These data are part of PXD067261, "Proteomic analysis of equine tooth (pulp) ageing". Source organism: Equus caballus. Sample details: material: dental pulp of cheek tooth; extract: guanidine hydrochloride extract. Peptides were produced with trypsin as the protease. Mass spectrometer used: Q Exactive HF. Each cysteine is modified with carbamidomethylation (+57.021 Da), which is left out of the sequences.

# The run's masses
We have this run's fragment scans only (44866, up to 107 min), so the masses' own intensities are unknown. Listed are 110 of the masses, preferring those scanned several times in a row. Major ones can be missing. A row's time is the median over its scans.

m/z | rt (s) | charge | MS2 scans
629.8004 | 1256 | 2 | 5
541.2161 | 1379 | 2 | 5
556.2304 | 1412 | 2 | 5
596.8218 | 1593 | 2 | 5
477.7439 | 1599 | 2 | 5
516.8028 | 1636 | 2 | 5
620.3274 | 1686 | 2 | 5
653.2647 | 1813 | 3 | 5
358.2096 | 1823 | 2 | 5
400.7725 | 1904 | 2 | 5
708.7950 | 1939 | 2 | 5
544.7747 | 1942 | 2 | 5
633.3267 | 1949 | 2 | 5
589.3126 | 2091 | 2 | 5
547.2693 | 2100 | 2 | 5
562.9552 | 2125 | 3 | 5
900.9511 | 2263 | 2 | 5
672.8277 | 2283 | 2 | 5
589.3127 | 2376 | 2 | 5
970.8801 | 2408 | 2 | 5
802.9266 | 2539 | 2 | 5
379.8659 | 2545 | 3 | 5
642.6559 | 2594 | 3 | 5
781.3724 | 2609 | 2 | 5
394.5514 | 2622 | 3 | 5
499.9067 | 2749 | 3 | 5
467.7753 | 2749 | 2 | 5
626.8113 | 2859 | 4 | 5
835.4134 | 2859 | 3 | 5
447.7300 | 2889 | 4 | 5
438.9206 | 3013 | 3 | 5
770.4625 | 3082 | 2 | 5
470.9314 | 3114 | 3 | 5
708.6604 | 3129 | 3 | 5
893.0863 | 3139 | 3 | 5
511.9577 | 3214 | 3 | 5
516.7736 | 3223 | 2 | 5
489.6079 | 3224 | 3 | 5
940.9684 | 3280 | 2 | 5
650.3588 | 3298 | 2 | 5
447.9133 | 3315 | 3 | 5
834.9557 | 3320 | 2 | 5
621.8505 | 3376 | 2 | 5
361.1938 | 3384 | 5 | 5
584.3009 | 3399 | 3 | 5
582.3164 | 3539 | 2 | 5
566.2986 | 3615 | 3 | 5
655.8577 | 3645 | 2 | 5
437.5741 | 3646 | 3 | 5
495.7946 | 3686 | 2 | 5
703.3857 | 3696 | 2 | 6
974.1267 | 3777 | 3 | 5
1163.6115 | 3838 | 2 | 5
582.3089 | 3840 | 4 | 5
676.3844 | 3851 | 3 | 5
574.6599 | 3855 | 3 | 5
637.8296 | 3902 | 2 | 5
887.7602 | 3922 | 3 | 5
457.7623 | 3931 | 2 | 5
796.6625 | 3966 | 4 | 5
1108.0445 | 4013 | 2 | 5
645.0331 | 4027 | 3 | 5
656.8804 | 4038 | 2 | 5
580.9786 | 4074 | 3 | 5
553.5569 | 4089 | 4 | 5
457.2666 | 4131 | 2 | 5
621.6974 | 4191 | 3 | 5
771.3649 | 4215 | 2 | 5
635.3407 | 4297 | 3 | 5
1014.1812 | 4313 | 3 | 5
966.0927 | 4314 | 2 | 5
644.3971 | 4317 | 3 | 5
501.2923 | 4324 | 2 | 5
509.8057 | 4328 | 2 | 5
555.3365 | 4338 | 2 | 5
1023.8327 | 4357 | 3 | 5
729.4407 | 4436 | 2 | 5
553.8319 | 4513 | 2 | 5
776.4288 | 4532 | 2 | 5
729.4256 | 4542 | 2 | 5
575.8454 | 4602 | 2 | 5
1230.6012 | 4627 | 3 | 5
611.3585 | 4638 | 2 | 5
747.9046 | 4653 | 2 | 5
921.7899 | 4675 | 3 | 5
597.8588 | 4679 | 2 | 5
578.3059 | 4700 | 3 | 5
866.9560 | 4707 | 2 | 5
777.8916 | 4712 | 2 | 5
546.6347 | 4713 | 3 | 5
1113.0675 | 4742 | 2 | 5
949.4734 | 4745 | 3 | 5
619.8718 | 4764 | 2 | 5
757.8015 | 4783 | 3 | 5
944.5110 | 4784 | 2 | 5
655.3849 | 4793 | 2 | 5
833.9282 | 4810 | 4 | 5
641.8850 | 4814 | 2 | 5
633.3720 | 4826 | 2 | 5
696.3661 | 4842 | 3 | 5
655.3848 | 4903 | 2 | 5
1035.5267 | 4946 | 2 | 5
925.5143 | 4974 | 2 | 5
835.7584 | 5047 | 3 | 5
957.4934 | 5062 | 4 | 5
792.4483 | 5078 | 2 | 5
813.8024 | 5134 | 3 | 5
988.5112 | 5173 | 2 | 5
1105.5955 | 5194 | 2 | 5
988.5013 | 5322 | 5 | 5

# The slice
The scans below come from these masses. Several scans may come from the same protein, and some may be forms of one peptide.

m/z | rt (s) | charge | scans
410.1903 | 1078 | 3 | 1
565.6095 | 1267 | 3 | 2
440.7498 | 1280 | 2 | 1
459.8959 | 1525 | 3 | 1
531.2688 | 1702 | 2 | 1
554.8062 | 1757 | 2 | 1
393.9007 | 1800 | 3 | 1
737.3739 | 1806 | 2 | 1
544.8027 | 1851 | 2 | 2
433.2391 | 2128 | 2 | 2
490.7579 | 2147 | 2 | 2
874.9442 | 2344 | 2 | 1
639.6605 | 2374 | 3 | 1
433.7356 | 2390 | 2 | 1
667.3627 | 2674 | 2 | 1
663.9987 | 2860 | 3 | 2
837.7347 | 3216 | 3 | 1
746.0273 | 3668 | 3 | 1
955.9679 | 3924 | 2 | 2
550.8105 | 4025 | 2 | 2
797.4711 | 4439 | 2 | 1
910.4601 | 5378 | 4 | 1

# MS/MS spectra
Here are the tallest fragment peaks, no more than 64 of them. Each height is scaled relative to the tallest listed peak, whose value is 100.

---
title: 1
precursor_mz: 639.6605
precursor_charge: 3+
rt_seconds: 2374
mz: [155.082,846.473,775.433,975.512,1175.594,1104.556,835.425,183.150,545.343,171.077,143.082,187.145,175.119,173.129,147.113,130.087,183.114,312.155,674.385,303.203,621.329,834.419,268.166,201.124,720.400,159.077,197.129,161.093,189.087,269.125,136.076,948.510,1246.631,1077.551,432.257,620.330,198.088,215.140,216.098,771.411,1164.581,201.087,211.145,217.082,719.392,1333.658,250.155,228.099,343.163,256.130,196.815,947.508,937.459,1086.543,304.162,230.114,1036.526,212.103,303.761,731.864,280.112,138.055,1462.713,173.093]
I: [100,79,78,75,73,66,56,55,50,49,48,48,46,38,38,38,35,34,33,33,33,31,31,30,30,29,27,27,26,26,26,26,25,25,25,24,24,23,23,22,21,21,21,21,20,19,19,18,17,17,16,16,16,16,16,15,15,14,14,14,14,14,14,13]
Hits:
1. STGPLGASAAEEATELKER [0.99]
Source protein: Ribosome-binding protein 1 (RRBP1, F7D6B3)
Assigned peaks: 175.119 is y1, 304.162 is y2, 432.257 is y3, 545.343 is y4, 674.385 is y5, 775.433 is y6, 846.473 is y7, 975.512 is y8, 1104.556 is y9, 1175.594 is y10, 1246.631 is y11, 1333.658 is y12, 189.087 is b2, 343.163 is b4, 1086.543 is y9-H2O, 171.077 is b2-H2O, 228.099 is b3-H2O, 161.093 is a2, 198.088 is internal GAS-H2O, 212.103 is internal ASA-H2O, 216.098 is internal GAS, 230.114 is internal ASA, 256.130 is internal TGP, 268.166 is internal GPL

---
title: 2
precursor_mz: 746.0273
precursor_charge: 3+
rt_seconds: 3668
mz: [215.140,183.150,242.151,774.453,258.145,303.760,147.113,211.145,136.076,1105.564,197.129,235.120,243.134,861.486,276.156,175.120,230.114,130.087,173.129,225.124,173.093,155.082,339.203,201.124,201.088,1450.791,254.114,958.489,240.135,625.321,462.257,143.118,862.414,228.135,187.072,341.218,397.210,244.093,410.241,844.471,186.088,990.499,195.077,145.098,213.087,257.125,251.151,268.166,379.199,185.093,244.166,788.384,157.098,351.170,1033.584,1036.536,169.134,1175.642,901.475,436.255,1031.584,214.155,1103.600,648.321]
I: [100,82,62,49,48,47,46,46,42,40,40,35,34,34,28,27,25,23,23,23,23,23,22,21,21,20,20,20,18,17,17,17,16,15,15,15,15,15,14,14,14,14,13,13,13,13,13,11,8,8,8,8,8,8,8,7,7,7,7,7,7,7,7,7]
Hits:
1. EAMNCGLGQNEGLSPLQAFAK via the M+1 peak [0.85]
Source protein: 26S proteasome non-ATPase regulatory subunit 9 (PSMD9, F7CPI8)
Assigned peaks: 147.113 is y1, 436.255 is y4, 339.203 is y6++, 774.453 is y7, 861.486 is y8, 1031.584 is y10, 201.088 is b2, 130.087 is y1-NH3, 201.124 is y2-NH3, 173.093 is a2

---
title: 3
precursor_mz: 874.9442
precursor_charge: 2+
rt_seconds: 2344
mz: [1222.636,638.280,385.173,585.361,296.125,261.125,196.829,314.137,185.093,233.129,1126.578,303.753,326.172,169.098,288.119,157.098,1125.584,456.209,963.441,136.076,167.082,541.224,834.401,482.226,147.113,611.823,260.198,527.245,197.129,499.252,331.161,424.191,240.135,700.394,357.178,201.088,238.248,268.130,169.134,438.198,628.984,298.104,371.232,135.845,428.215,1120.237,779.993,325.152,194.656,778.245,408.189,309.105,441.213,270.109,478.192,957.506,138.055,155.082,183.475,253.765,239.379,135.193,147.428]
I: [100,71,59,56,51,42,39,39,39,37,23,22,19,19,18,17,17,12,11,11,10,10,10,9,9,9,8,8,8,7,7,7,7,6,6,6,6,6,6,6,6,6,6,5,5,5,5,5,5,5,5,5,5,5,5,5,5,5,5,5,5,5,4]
Hits:
1. AAPSEAPPAEQDPVELK [0.99]
Source protein: Ribosome-binding protein 1 (RRBP1, F7D6B3)
Assigned peaks: 147.113 is y1, 260.198 is y2, 585.361 is y5, 700.394 is y6, 1125.584 is y10, 1222.636 is y11, 611.823 is y11++, 240.135 is b3, 456.209 is b5, 527.245 is b6, 371.232 is y3-H2O, 438.198 is b5-H2O, 428.215 is a5, 499.252 is a6, 270.109 is internal SEA-H2O, 288.119 is internal SEA, 296.125 is internal PSE-H2O, 314.137 is internal PSE, 326.172 is internal PVE, 385.173 is internal APSE, 482.226 is internal PSEAP, 541.224 is internal PAEQD, 638.280 is internal PPAEQD, 1126.578 is y10 isotope

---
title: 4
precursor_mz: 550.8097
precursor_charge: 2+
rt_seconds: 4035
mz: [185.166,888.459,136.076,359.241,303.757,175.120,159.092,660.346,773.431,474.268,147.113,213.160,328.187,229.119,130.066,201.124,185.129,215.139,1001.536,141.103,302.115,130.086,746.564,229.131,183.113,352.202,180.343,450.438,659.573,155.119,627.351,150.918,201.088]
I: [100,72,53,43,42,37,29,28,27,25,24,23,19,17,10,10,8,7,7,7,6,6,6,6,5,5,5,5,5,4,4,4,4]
Hits:
1. VIDLWDLAR [0.99]
Source protein: LDL receptor related protein associated protein 1 (LRPAP1, F7C9H8)
Assigned peaks: 175.120 is y1, 359.241 is y3, 474.268 is y4, 660.346 is y5, 773.431 is y6, 888.459 is y7, 1001.536 is y8, 213.160 is b2, 328.187 is b3, 627.351 is b5, 229.131 is y2-NH3, 185.166 is a2, 185.129 is internal LA, 201.124 is internal ID-CO, 229.119 is internal ID, 302.115 is internal WD, 159.092 is imm W

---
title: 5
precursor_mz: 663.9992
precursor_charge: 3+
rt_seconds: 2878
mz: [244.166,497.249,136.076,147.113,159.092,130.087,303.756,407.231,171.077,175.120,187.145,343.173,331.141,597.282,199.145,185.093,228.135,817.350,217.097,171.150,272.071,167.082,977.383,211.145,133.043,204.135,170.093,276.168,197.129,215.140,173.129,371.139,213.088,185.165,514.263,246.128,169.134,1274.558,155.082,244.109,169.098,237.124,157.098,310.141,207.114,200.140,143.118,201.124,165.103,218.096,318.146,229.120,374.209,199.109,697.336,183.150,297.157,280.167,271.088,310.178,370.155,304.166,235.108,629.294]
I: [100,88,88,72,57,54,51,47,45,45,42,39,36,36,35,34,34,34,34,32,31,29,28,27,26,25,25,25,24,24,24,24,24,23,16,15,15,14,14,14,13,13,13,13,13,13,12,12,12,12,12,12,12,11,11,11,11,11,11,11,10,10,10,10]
Hits:
1. RGEPGPPDSDSPLYLPYK via the M+2 peak [0.75]
Source protein: Ribosome-binding protein 1 (RRBP1, F7D6B3), if the peptide is right
Assigned peaks: 147.113 is y1, 310.178 is y2, 407.231 is y3, 343.173 is b3, 497.249 is b5, 130.087 is y1-NH3, 310.141 is internal PPD, 374.209 is internal PLY, 136.076 is imm Y

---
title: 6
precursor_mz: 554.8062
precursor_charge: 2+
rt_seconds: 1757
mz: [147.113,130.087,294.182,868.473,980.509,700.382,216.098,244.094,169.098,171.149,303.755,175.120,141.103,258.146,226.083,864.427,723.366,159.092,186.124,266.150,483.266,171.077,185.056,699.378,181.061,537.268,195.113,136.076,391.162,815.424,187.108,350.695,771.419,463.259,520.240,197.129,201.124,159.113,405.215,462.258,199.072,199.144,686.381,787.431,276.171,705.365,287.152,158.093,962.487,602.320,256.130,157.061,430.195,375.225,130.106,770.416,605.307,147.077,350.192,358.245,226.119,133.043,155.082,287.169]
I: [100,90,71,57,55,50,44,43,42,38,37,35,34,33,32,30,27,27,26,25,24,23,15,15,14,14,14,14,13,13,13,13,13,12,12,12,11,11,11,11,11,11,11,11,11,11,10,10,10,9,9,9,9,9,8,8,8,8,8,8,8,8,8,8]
Hits:
1. KGSLSVNEFK [0.99]
Source protein: Protein S100-A13 (S100A13, F6YZ13)
Assigned peaks: 147.113 is y1, 294.182 is y2, 537.268 is y4, 723.366 is y6, 980.509 is y9, 186.124 is b2, 686.381 is b7, 815.424 is b8, 962.487 is b9, 130.087 is y1-NH3, 276.171 is y2-H2O, 405.215 is y3-H2O, 520.240 is y4-NH3, 705.365 is y6-H2O, 169.098 is b2-NH3, 256.130 is b3-NH3, 787.431 is a8, 258.146 is internal GSL, 391.162 is internal NEF, 430.195 is internal SVNE

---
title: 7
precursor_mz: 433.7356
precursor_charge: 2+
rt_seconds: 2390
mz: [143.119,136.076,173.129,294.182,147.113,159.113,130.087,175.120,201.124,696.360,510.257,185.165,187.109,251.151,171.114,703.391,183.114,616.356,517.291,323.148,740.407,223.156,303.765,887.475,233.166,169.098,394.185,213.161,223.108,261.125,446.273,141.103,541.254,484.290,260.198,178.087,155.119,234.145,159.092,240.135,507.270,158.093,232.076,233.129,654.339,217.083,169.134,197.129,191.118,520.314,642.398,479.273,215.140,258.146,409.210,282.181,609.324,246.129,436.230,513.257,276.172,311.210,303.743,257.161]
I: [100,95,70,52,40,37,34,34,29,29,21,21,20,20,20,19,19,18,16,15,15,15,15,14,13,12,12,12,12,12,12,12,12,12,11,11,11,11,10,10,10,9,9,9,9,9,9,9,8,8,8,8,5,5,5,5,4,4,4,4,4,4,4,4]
Hits:
1. GLSVTDFK [0.99]
Source protein: Aminoacyl tRNA synthase complex-interacting multifunctional protein 2 (AIMP2, F7D5D9)
Assigned peaks: 147.113 is y1, 294.182 is y2, 409.210 is y3, 510.257 is y4, 609.324 is y5, 696.360 is y6, 171.114 is b2, 258.146 is b3, 130.087 is y1-NH3, 276.172 is y2-H2O, 240.135 is b3-H2O, 143.119 is a2

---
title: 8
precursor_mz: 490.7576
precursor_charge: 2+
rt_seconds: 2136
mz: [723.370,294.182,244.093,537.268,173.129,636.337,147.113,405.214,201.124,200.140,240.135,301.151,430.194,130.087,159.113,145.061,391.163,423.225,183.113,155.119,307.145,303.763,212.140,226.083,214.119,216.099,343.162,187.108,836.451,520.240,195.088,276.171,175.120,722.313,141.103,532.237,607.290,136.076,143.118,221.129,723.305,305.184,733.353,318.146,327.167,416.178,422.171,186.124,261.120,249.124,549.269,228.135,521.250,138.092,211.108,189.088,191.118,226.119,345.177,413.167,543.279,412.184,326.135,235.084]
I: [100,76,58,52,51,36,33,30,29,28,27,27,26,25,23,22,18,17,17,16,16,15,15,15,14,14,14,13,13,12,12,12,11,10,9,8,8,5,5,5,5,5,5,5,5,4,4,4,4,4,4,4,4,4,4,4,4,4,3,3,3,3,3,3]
Compared with scan 6, this peptide measures about 128.10 Da lighter. Recurring here: scan 6's y1, y2, y4 and y6.
Hits:
1. GSLSVNEFK [0.99]
Source protein: Protein S100-A13 (S100A13, F6YZ13)
Assigned peaks: 147.113 is y1, 294.182 is y2, 423.225 is y3, 537.268 is y4, 636.337 is y5, 723.370 is y6, 836.451 is y7, 145.061 is b2, 345.177 is b4, 130.087 is y1-NH3, 276.171 is y2-H2O, 405.214 is y3-H2O, 520.240 is y4-NH3, 240.135 is b3-H2O, 327.167 is b4-H2O, 159.113 is internal SV-CO, 173.129 is internal SL-CO, 183.113 is internal SL-H2O, 186.124 is internal VN-CO, 187.108 is internal SV, 201.124 is internal SL, 214.119 is internal VN, 216.099 is internal NE-CO, 226.083 is internal NE-H2O, 244.093 is internal NE, 301.151 is internal SVN, 343.162 is internal VNE, 391.163 is internal NEF, 430.194 is internal SVNE

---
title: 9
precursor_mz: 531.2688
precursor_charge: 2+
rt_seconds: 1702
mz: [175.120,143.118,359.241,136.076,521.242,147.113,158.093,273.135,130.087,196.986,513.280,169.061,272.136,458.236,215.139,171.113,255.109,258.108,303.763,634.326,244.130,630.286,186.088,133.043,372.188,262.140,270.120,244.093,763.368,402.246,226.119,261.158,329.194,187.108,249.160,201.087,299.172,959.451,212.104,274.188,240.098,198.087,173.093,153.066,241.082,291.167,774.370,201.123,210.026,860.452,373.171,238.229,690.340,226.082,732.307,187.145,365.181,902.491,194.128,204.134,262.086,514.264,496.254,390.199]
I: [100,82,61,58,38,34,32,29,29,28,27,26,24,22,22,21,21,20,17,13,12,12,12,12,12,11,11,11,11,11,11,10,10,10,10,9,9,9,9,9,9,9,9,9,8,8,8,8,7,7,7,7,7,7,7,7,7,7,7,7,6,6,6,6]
Hits:
1. AVQEIMQDK [0.99]
Source protein: Trifunctional purine biosynthetic protein adenosine-3 (GART, F6UW37)
Assigned peaks: 147.113 is y1, 262.140 is y2, 390.199 is y3, 521.242 is y4, 634.326 is y5, 763.368 is y6, 171.113 is b2, 299.172 is b3, 130.087 is y1-NH3, 244.130 is y2-H2O, 372.188 is y3-H2O, 373.171 is y3-NH3, 143.118 is a2

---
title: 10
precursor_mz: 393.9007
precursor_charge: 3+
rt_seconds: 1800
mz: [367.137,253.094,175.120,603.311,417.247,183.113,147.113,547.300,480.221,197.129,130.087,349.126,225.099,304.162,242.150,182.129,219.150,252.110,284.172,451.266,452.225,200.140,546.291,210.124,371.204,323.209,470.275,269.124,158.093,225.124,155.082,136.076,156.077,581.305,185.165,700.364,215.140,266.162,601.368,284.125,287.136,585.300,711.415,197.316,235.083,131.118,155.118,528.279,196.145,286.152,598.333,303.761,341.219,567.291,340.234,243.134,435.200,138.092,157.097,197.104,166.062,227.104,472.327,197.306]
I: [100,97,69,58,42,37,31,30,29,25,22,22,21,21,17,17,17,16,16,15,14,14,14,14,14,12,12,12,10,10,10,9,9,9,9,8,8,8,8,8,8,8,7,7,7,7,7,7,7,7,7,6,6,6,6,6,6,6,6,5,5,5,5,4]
Hits:
1. QVLQLQVSHK [0.99]
Source protein: Ribosome-binding protein 1 (RRBP1, F7D6B3)
Assigned peaks: 147.113 is y1, 284.172 is y2, 371.204 is y3, 470.275 is y4, 598.333 is y5, 711.415 is y6, 341.219 is b3, 130.087 is y1-NH3, 266.162 is y2-H2O, 581.305 is y5-NH3, 210.124 is b2-H2O, 323.209 is b3-H2O, 451.266 is b4-H2O, 200.140 is a2
Probably mixed in: DHNIPGELER, 3+, precursor 393.86. Ions: 175.120 is y1, 253.094 is b2, 304.162 is y2, 367.137 is b3, 417.247 is y3, 480.221 is b4, 546.291 is y4, 603.311 is y5, 700.364 is y6

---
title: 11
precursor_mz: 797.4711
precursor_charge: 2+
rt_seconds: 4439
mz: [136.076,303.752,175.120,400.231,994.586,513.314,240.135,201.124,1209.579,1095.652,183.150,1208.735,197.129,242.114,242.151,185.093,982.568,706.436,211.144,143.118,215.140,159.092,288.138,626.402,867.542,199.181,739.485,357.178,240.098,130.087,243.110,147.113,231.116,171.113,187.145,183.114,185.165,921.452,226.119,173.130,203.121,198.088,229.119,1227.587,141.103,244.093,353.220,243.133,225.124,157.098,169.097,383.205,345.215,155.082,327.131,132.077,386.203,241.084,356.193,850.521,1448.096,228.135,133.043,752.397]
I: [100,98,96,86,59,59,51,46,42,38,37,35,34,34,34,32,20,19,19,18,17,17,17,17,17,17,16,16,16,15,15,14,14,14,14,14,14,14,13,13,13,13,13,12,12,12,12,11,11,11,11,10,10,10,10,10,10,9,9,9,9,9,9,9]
Hits:
1. GSLQILDQLLLPQR [0.99]
Source protein: Methylthioribose-1-phosphate isomerase (MRI1, F7DQY2)
Assigned peaks: 175.120 is y1, 400.231 is y3, 513.314 is y4, 626.402 is y5, 739.485 is y6, 867.542 is y7, 982.568 is y8, 1095.652 is y9, 1208.735 is y10, 386.203 is b4, 383.205 is y3-NH3, 850.521 is y7-NH3, 240.135 is b3-H2O, 357.178 is internal LDQ

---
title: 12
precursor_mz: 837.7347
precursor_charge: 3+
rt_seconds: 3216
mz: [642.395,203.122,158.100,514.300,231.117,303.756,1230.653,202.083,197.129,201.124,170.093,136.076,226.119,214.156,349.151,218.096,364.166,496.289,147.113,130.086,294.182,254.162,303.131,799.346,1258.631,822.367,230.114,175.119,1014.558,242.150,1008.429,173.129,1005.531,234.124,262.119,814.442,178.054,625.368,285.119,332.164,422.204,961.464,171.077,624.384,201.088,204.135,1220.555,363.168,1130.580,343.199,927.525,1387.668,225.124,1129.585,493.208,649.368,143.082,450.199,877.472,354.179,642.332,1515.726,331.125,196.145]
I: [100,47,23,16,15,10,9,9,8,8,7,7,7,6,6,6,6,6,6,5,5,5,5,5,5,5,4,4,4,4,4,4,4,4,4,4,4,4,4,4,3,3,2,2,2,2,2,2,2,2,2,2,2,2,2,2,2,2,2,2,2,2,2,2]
Hits:
1. MVTSNFLSDGAEEDSLGDPRLEK via the M+1 peak [0.98]
Source protein: LDL receptor related protein associated protein 1 (LRPAP1, F7C9H8)
Assigned peaks: 147.113 is y1, 642.395 is y5, 814.442 is y7, 927.525 is y8, 1014.558 is y9, 1129.585 is y10, 1258.631 is y11, 1387.668 is y12, 1515.726 is y14, 231.117 is b2, 332.164 is b3, 130.086 is y1-NH3, 624.384 is y5-H2O, 625.368 is y5-NH3, 203.122 is a2, 173.129 is internal VT-CO, 201.088 is internal AE, 201.124 is internal VT, 202.083 is internal SN, 234.124 is internal NF-CO, 254.162 is internal PR, 262.119 is internal NF, 285.119 is internal TSN-H2O, 303.131 is internal TSN, 331.125 is internal SDGA, 349.151 is internal SNF, 450.199 is internal TSNF, 496.289 is internal PRLE, 1130.580 is y10 isotope

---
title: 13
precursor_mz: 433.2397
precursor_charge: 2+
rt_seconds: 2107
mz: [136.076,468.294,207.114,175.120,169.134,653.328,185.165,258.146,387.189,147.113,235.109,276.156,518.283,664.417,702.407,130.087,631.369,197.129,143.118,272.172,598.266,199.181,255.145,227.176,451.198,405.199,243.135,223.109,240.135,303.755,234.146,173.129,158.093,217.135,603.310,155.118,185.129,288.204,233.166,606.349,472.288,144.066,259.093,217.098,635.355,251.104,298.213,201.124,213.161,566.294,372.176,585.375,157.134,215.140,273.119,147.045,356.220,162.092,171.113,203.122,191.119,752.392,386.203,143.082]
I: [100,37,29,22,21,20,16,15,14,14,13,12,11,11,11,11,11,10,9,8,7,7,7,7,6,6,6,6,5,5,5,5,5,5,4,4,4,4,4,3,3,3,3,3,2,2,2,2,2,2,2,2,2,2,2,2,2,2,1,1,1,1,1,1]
Hits:
1. YALLEEK [0.99]
Source protein: LDL receptor related protein associated protein 1 (LRPAP1, F7C9H8)
Assigned peaks: 147.113 is y1, 276.156 is y2, 405.199 is y3, 518.283 is y4, 631.369 is y5, 702.407 is y6, 235.109 is b2, 130.087 is y1-NH3, 258.146 is y2-H2O, 387.189 is y3-H2O, 217.098 is b2-H2O, 207.114 is a2, 157.134 is internal AL-CO, 185.129 is internal AL, 199.181 is internal LL-CO, 215.140 is internal LE-CO, 227.176 is internal LL, 243.135 is internal LE, 259.093 is internal EE, 298.213 is internal ALL, 356.220 is internal LLE, 372.176 is internal LEE, 136.076 is imm Y

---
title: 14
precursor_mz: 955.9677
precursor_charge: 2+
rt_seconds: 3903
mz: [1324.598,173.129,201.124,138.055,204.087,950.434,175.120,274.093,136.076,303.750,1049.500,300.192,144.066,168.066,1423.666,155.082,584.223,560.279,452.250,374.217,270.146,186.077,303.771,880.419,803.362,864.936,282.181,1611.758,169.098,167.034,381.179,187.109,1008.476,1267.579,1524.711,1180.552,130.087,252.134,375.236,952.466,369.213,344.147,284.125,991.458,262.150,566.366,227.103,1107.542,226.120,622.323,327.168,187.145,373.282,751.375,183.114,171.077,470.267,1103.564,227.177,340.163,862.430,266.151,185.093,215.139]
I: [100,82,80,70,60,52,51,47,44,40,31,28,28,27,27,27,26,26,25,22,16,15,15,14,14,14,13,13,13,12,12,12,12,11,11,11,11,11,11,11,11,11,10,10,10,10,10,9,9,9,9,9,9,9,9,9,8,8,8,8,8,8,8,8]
Hits:
1. SLVSTVGSMVFNEGEAQR [0.99]
Source protein: Ribosome-binding protein 1 (RRBP1, F7D6B3)
Assigned peaks: 175.120 is y1, 374.217 is y3, 560.279 is y5, 803.362 is y7, 950.434 is y8, 1049.500 is y9, 1180.552 is y10, 1267.579 is y11, 1324.598 is y12, 1423.666 is y13, 1524.711 is y14, 1611.758 is y15, 201.124 is b2, 300.192 is b3, 862.430 is b9, 183.114 is b2-H2O, 282.181 is b3-H2O, 369.213 is b4-H2O, 470.267 is b5-H2O, 173.129 is a2, 169.098 is internal VS-H2O, 187.109 is internal VS

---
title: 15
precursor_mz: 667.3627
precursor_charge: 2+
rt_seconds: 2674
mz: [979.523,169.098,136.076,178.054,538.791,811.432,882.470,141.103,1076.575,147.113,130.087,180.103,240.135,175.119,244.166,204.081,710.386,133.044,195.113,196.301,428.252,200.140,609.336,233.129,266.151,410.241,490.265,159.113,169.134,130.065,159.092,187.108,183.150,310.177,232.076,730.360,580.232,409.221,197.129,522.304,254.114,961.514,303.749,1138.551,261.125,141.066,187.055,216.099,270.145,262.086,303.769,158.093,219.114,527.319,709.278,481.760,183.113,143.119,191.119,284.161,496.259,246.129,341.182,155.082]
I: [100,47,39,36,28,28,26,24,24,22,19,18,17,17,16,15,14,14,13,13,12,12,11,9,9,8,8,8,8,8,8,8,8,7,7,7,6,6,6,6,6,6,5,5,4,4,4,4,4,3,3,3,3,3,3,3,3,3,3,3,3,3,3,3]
Hits:
1. VSAPPATTSIFSR [0.99]
Source protein: Synaptopodin (SYNPO, A0A3Q2HD71)
Assigned peaks: 175.119 is y1, 409.221 is y3, 522.304 is y4, 609.336 is y5, 710.386 is y6, 811.432 is y7, 882.470 is y8, 979.523 is y9, 490.265 is y9++, 1076.575 is y10, 538.791 is y10++, 187.108 is b2, 158.093 is y1-NH3, 961.514 is y9-H2O, 169.098 is b2-H2O, 240.135 is b3-H2O, 159.113 is a2, 195.113 is internal PP, 266.151 is internal APP, 270.145 is internal PAT

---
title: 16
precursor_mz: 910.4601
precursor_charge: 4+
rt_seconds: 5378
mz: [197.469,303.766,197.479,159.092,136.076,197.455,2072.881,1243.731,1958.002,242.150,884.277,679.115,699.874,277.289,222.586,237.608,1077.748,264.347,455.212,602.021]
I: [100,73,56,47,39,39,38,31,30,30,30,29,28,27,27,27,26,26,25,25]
Hits: unknown

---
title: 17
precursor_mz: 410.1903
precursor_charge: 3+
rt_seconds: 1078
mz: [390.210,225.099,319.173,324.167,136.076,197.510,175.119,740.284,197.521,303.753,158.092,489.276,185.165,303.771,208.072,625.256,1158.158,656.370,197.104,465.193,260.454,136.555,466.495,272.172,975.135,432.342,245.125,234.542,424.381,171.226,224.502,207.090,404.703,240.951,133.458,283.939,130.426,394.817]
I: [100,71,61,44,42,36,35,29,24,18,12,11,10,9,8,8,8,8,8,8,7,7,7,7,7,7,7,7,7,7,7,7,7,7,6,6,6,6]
Hits:
1. SHVEDGDVAGSR [0.99]
Source protein: Ribosome-binding protein 1 (RRBP1, F7D6B3)
Assigned peaks: 175.119 is y1, 319.173 is y3, 390.210 is y4, 489.276 is y5, 225.099 is b2, 324.167 is b3, 625.256 is b6, 740.284 is b7, 158.092 is y1-NH3, 245.125 is y2-NH3, 207.090 is b2-H2O, 197.104 is a2

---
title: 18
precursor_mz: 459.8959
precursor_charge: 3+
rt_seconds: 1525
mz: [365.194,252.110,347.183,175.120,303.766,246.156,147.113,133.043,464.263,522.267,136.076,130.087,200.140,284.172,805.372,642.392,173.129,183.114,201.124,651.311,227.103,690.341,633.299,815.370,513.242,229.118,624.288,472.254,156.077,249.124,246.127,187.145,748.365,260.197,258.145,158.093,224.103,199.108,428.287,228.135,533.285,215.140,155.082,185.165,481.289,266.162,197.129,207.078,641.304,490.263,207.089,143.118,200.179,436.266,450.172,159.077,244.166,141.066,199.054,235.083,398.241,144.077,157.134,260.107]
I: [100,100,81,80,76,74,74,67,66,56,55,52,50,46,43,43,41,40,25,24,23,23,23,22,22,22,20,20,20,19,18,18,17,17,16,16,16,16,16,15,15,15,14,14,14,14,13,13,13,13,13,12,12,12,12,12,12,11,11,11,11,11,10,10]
Hits:
1. HNIVCLQNDHK [0.99]
Source protein: 26S proteasome non-ATPase regulatory subunit 9 (PSMD9, F7CPI8)
Assigned peaks: 147.113 is y1, 284.172 is y2, 513.242 is y4, 641.304 is y5, 252.110 is b2, 365.194 is b3, 464.263 is b4, 624.288 is b5, 130.087 is y1-NH3, 266.162 is y2-H2O, 235.083 is b2-NH3, 347.183 is b3-H2O, 436.266 is a4, 133.043 is imm C(cam)

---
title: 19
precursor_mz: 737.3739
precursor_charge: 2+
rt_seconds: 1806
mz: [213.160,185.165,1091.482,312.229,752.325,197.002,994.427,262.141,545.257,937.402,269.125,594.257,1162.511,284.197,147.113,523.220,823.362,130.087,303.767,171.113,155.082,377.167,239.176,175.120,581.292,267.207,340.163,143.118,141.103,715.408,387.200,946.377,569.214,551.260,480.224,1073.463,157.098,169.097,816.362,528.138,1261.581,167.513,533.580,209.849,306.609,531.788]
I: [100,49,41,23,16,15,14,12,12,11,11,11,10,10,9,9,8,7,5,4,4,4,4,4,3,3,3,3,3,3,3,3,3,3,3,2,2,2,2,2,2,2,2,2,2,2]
Hits:
1. VLVAPGNAGTACSEK [0.99]
Source protein: Trifunctional purine biosynthetic protein adenosine-3 (GART, F6UW37)
Assigned peaks: 147.113 is y1, 523.220 is y4, 594.257 is y5, 752.325 is y7, 823.362 is y8, 937.402 is y9, 994.427 is y10, 1091.482 is y11, 1162.511 is y12, 1261.581 is y13, 213.160 is b2, 312.229 is b3, 130.087 is y1-NH3, 1073.463 is y11-H2O, 185.165 is a2, 141.103 is internal AP-CO, 143.118 is internal VA-CO, 155.082 is internal PG, 169.097 is internal AP, 171.113 is internal VA, 269.125 is internal PGN, 284.197 is internal LVA, 340.163 is internal APGN

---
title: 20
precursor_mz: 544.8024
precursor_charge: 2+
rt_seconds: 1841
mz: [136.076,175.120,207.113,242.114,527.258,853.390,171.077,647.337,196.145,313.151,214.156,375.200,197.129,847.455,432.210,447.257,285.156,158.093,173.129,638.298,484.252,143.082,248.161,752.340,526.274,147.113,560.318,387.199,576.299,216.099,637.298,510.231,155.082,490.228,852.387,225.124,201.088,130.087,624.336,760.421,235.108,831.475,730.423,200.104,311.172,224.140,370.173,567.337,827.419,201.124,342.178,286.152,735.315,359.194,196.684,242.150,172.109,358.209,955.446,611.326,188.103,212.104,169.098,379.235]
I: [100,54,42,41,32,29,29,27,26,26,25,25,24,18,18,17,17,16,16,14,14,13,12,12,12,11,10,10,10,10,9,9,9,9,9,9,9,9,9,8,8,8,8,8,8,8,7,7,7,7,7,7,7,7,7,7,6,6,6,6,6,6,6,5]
Hits:
1. QLSLAEAQTK [0.99]
Source protein: Ribosome-binding protein 1 (RRBP1, F7D6B3)
Assigned peaks: 147.113 is y1, 248.161 is y2, 447.257 is y4, 576.299 is y5, 647.337 is y6, 760.421 is y7, 847.455 is y8, 242.150 is b2, 130.087 is y1-NH3, 358.209 is y3-H2O, 359.194 is y3-NH3, 224.140 is b2-H2O, 225.124 is b2-NH3, 311.172 is b3-H2O, 624.336 is b6-H2O, 214.156 is a2

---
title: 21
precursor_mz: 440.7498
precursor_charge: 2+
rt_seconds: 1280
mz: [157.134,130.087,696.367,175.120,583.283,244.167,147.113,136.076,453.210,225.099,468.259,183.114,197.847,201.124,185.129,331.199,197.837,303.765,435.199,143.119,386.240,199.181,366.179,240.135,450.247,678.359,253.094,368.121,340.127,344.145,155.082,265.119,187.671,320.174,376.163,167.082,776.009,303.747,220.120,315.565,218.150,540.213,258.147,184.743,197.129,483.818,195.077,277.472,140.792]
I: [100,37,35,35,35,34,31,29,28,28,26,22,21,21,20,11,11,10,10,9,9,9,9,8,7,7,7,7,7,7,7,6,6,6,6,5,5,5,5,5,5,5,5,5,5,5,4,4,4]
Hits:
1. ALIDHSPK [0.99]
Source protein: NADH dehydrogenase [ubiquinone] 1 beta subcomplex subunit 5, mitochondrial (NDUFB5, F7CB31)
Assigned peaks: 147.113 is y1, 244.167 is y2, 331.199 is y3, 468.259 is y4, 583.283 is y5, 696.367 is y6, 185.129 is b2, 130.087 is y1-NH3, 450.247 is y4-H2O, 678.359 is y6-H2O, 157.134 is a2, 225.099 is internal HS, 253.094 is internal DH, 340.127 is internal DHS, 366.179 is internal IDH, 453.210 is internal IDHS

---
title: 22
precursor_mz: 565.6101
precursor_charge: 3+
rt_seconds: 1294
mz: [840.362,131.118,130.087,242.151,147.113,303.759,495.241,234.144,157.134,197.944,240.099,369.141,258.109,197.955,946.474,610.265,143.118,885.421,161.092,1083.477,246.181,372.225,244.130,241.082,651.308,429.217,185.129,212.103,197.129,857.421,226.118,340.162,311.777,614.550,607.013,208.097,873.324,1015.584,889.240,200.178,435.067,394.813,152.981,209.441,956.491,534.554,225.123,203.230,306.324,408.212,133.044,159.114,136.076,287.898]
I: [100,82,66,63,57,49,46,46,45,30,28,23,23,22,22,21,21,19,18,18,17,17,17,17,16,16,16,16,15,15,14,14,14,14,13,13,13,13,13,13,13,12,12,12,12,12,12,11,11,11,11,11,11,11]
Hits:
1. LQEQLDKTEDSSSSK [0.99]
Source protein: Ribosome-binding protein 1 (RRBP1, F7D6B3)
Assigned peaks: 147.113 is y1, 234.144 is y2, 161.092 is y3++, 408.212 is y4, 495.241 is y5, 610.265 is y6, 840.362 is y8, 1083.477 is y10, 242.151 is b2, 956.491 is b8, 130.087 is y1-NH3, 225.123 is b2-NH3

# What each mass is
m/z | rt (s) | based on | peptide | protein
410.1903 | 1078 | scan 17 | SHVEDGDVAGSR | RRBP1
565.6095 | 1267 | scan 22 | LQEQLDKTEDSSSSK | RRBP1
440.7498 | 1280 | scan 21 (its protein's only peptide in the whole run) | ALIDHSPK | NDUFB5 (rests on one peptide)
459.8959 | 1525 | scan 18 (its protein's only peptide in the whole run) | HNIVCLQNDHK | PSMD9 (rests on one peptide)
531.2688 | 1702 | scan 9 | AVQEIMQDK | GART
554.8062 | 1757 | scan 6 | KGSLSVNEFK | S100A13
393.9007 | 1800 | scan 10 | QVLQLQVSHK | RRBP1
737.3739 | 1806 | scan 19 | VLVAPGNAGTACSEK | GART
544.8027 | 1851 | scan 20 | QLSLAEAQTK | RRBP1
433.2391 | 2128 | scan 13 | YALLEEK | LRPAP1
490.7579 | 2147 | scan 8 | GSLSVNEFK | S100A13
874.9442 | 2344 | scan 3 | AAPSEAPPAEQDPVELK | RRBP1
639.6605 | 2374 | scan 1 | STGPLGASAAEEATELKER | RRBP1
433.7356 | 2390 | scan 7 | GLSVTDFK | AIMP2
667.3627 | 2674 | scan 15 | VSAPPATTSIFSR | SYNPO
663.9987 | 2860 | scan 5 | RGEPGPPDSDSPLYLPYK via the M+2 peak (uncertain) | RRBP1, if the peptide is right
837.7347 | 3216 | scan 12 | MVTSNFLSDGAEEDSLGDPRLEK via the M+1 peak | LRPAP1
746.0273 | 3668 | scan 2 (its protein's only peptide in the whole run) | EAMNCGLGQNEGLSPLQAFAK via the M+1 peak | PSMD9 (rests on one peptide)
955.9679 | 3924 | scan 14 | SLVSTVGSMVFNEGEAQR | RRBP1
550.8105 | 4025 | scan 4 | VIDLWDLAR | LRPAP1
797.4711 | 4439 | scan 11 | GSLQILDQLLLPQR | MRI1
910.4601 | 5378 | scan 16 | unknown | -

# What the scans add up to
- Scans 1, 3, 10, 14, 17, 20 and 22: 7 peptides of Ribosome-binding protein 1 (RRBP1, F7D6B3). These scans cover residues 681-698, 894-903, 1084-1093, 1292-1320, 1363-1381 and 1420-1434 of its 1439 residues. Scan 5 may belong here too.
- Scans 2 and 18: 2 peptides of 26S proteasome non-ATPase regulatory subunit 9 (PSMD9, F7CPI8). These scans cover residues 94-104 and 135-155 of its 240 residues.
- Scans 4, 12 and 13: 3 peptides of LDL receptor related protein associated protein 1 (LRPAP1, F7C9H8). These scans cover residues 136-158, 262-270 and 329-335 of its 362 residues.
- Scans 6 and 8: 2 peptides of Protein S100-A13 (S100A13, F6YZ13). These scans cover residues 170-179 of its 238 residues.
- Scans 9 and 19: 2 peptides of Trifunctional purine biosynthetic protein adenosine-3 (GART, F6UW37). These scans cover residues 30-44 and 170-178 of its 1018 residues.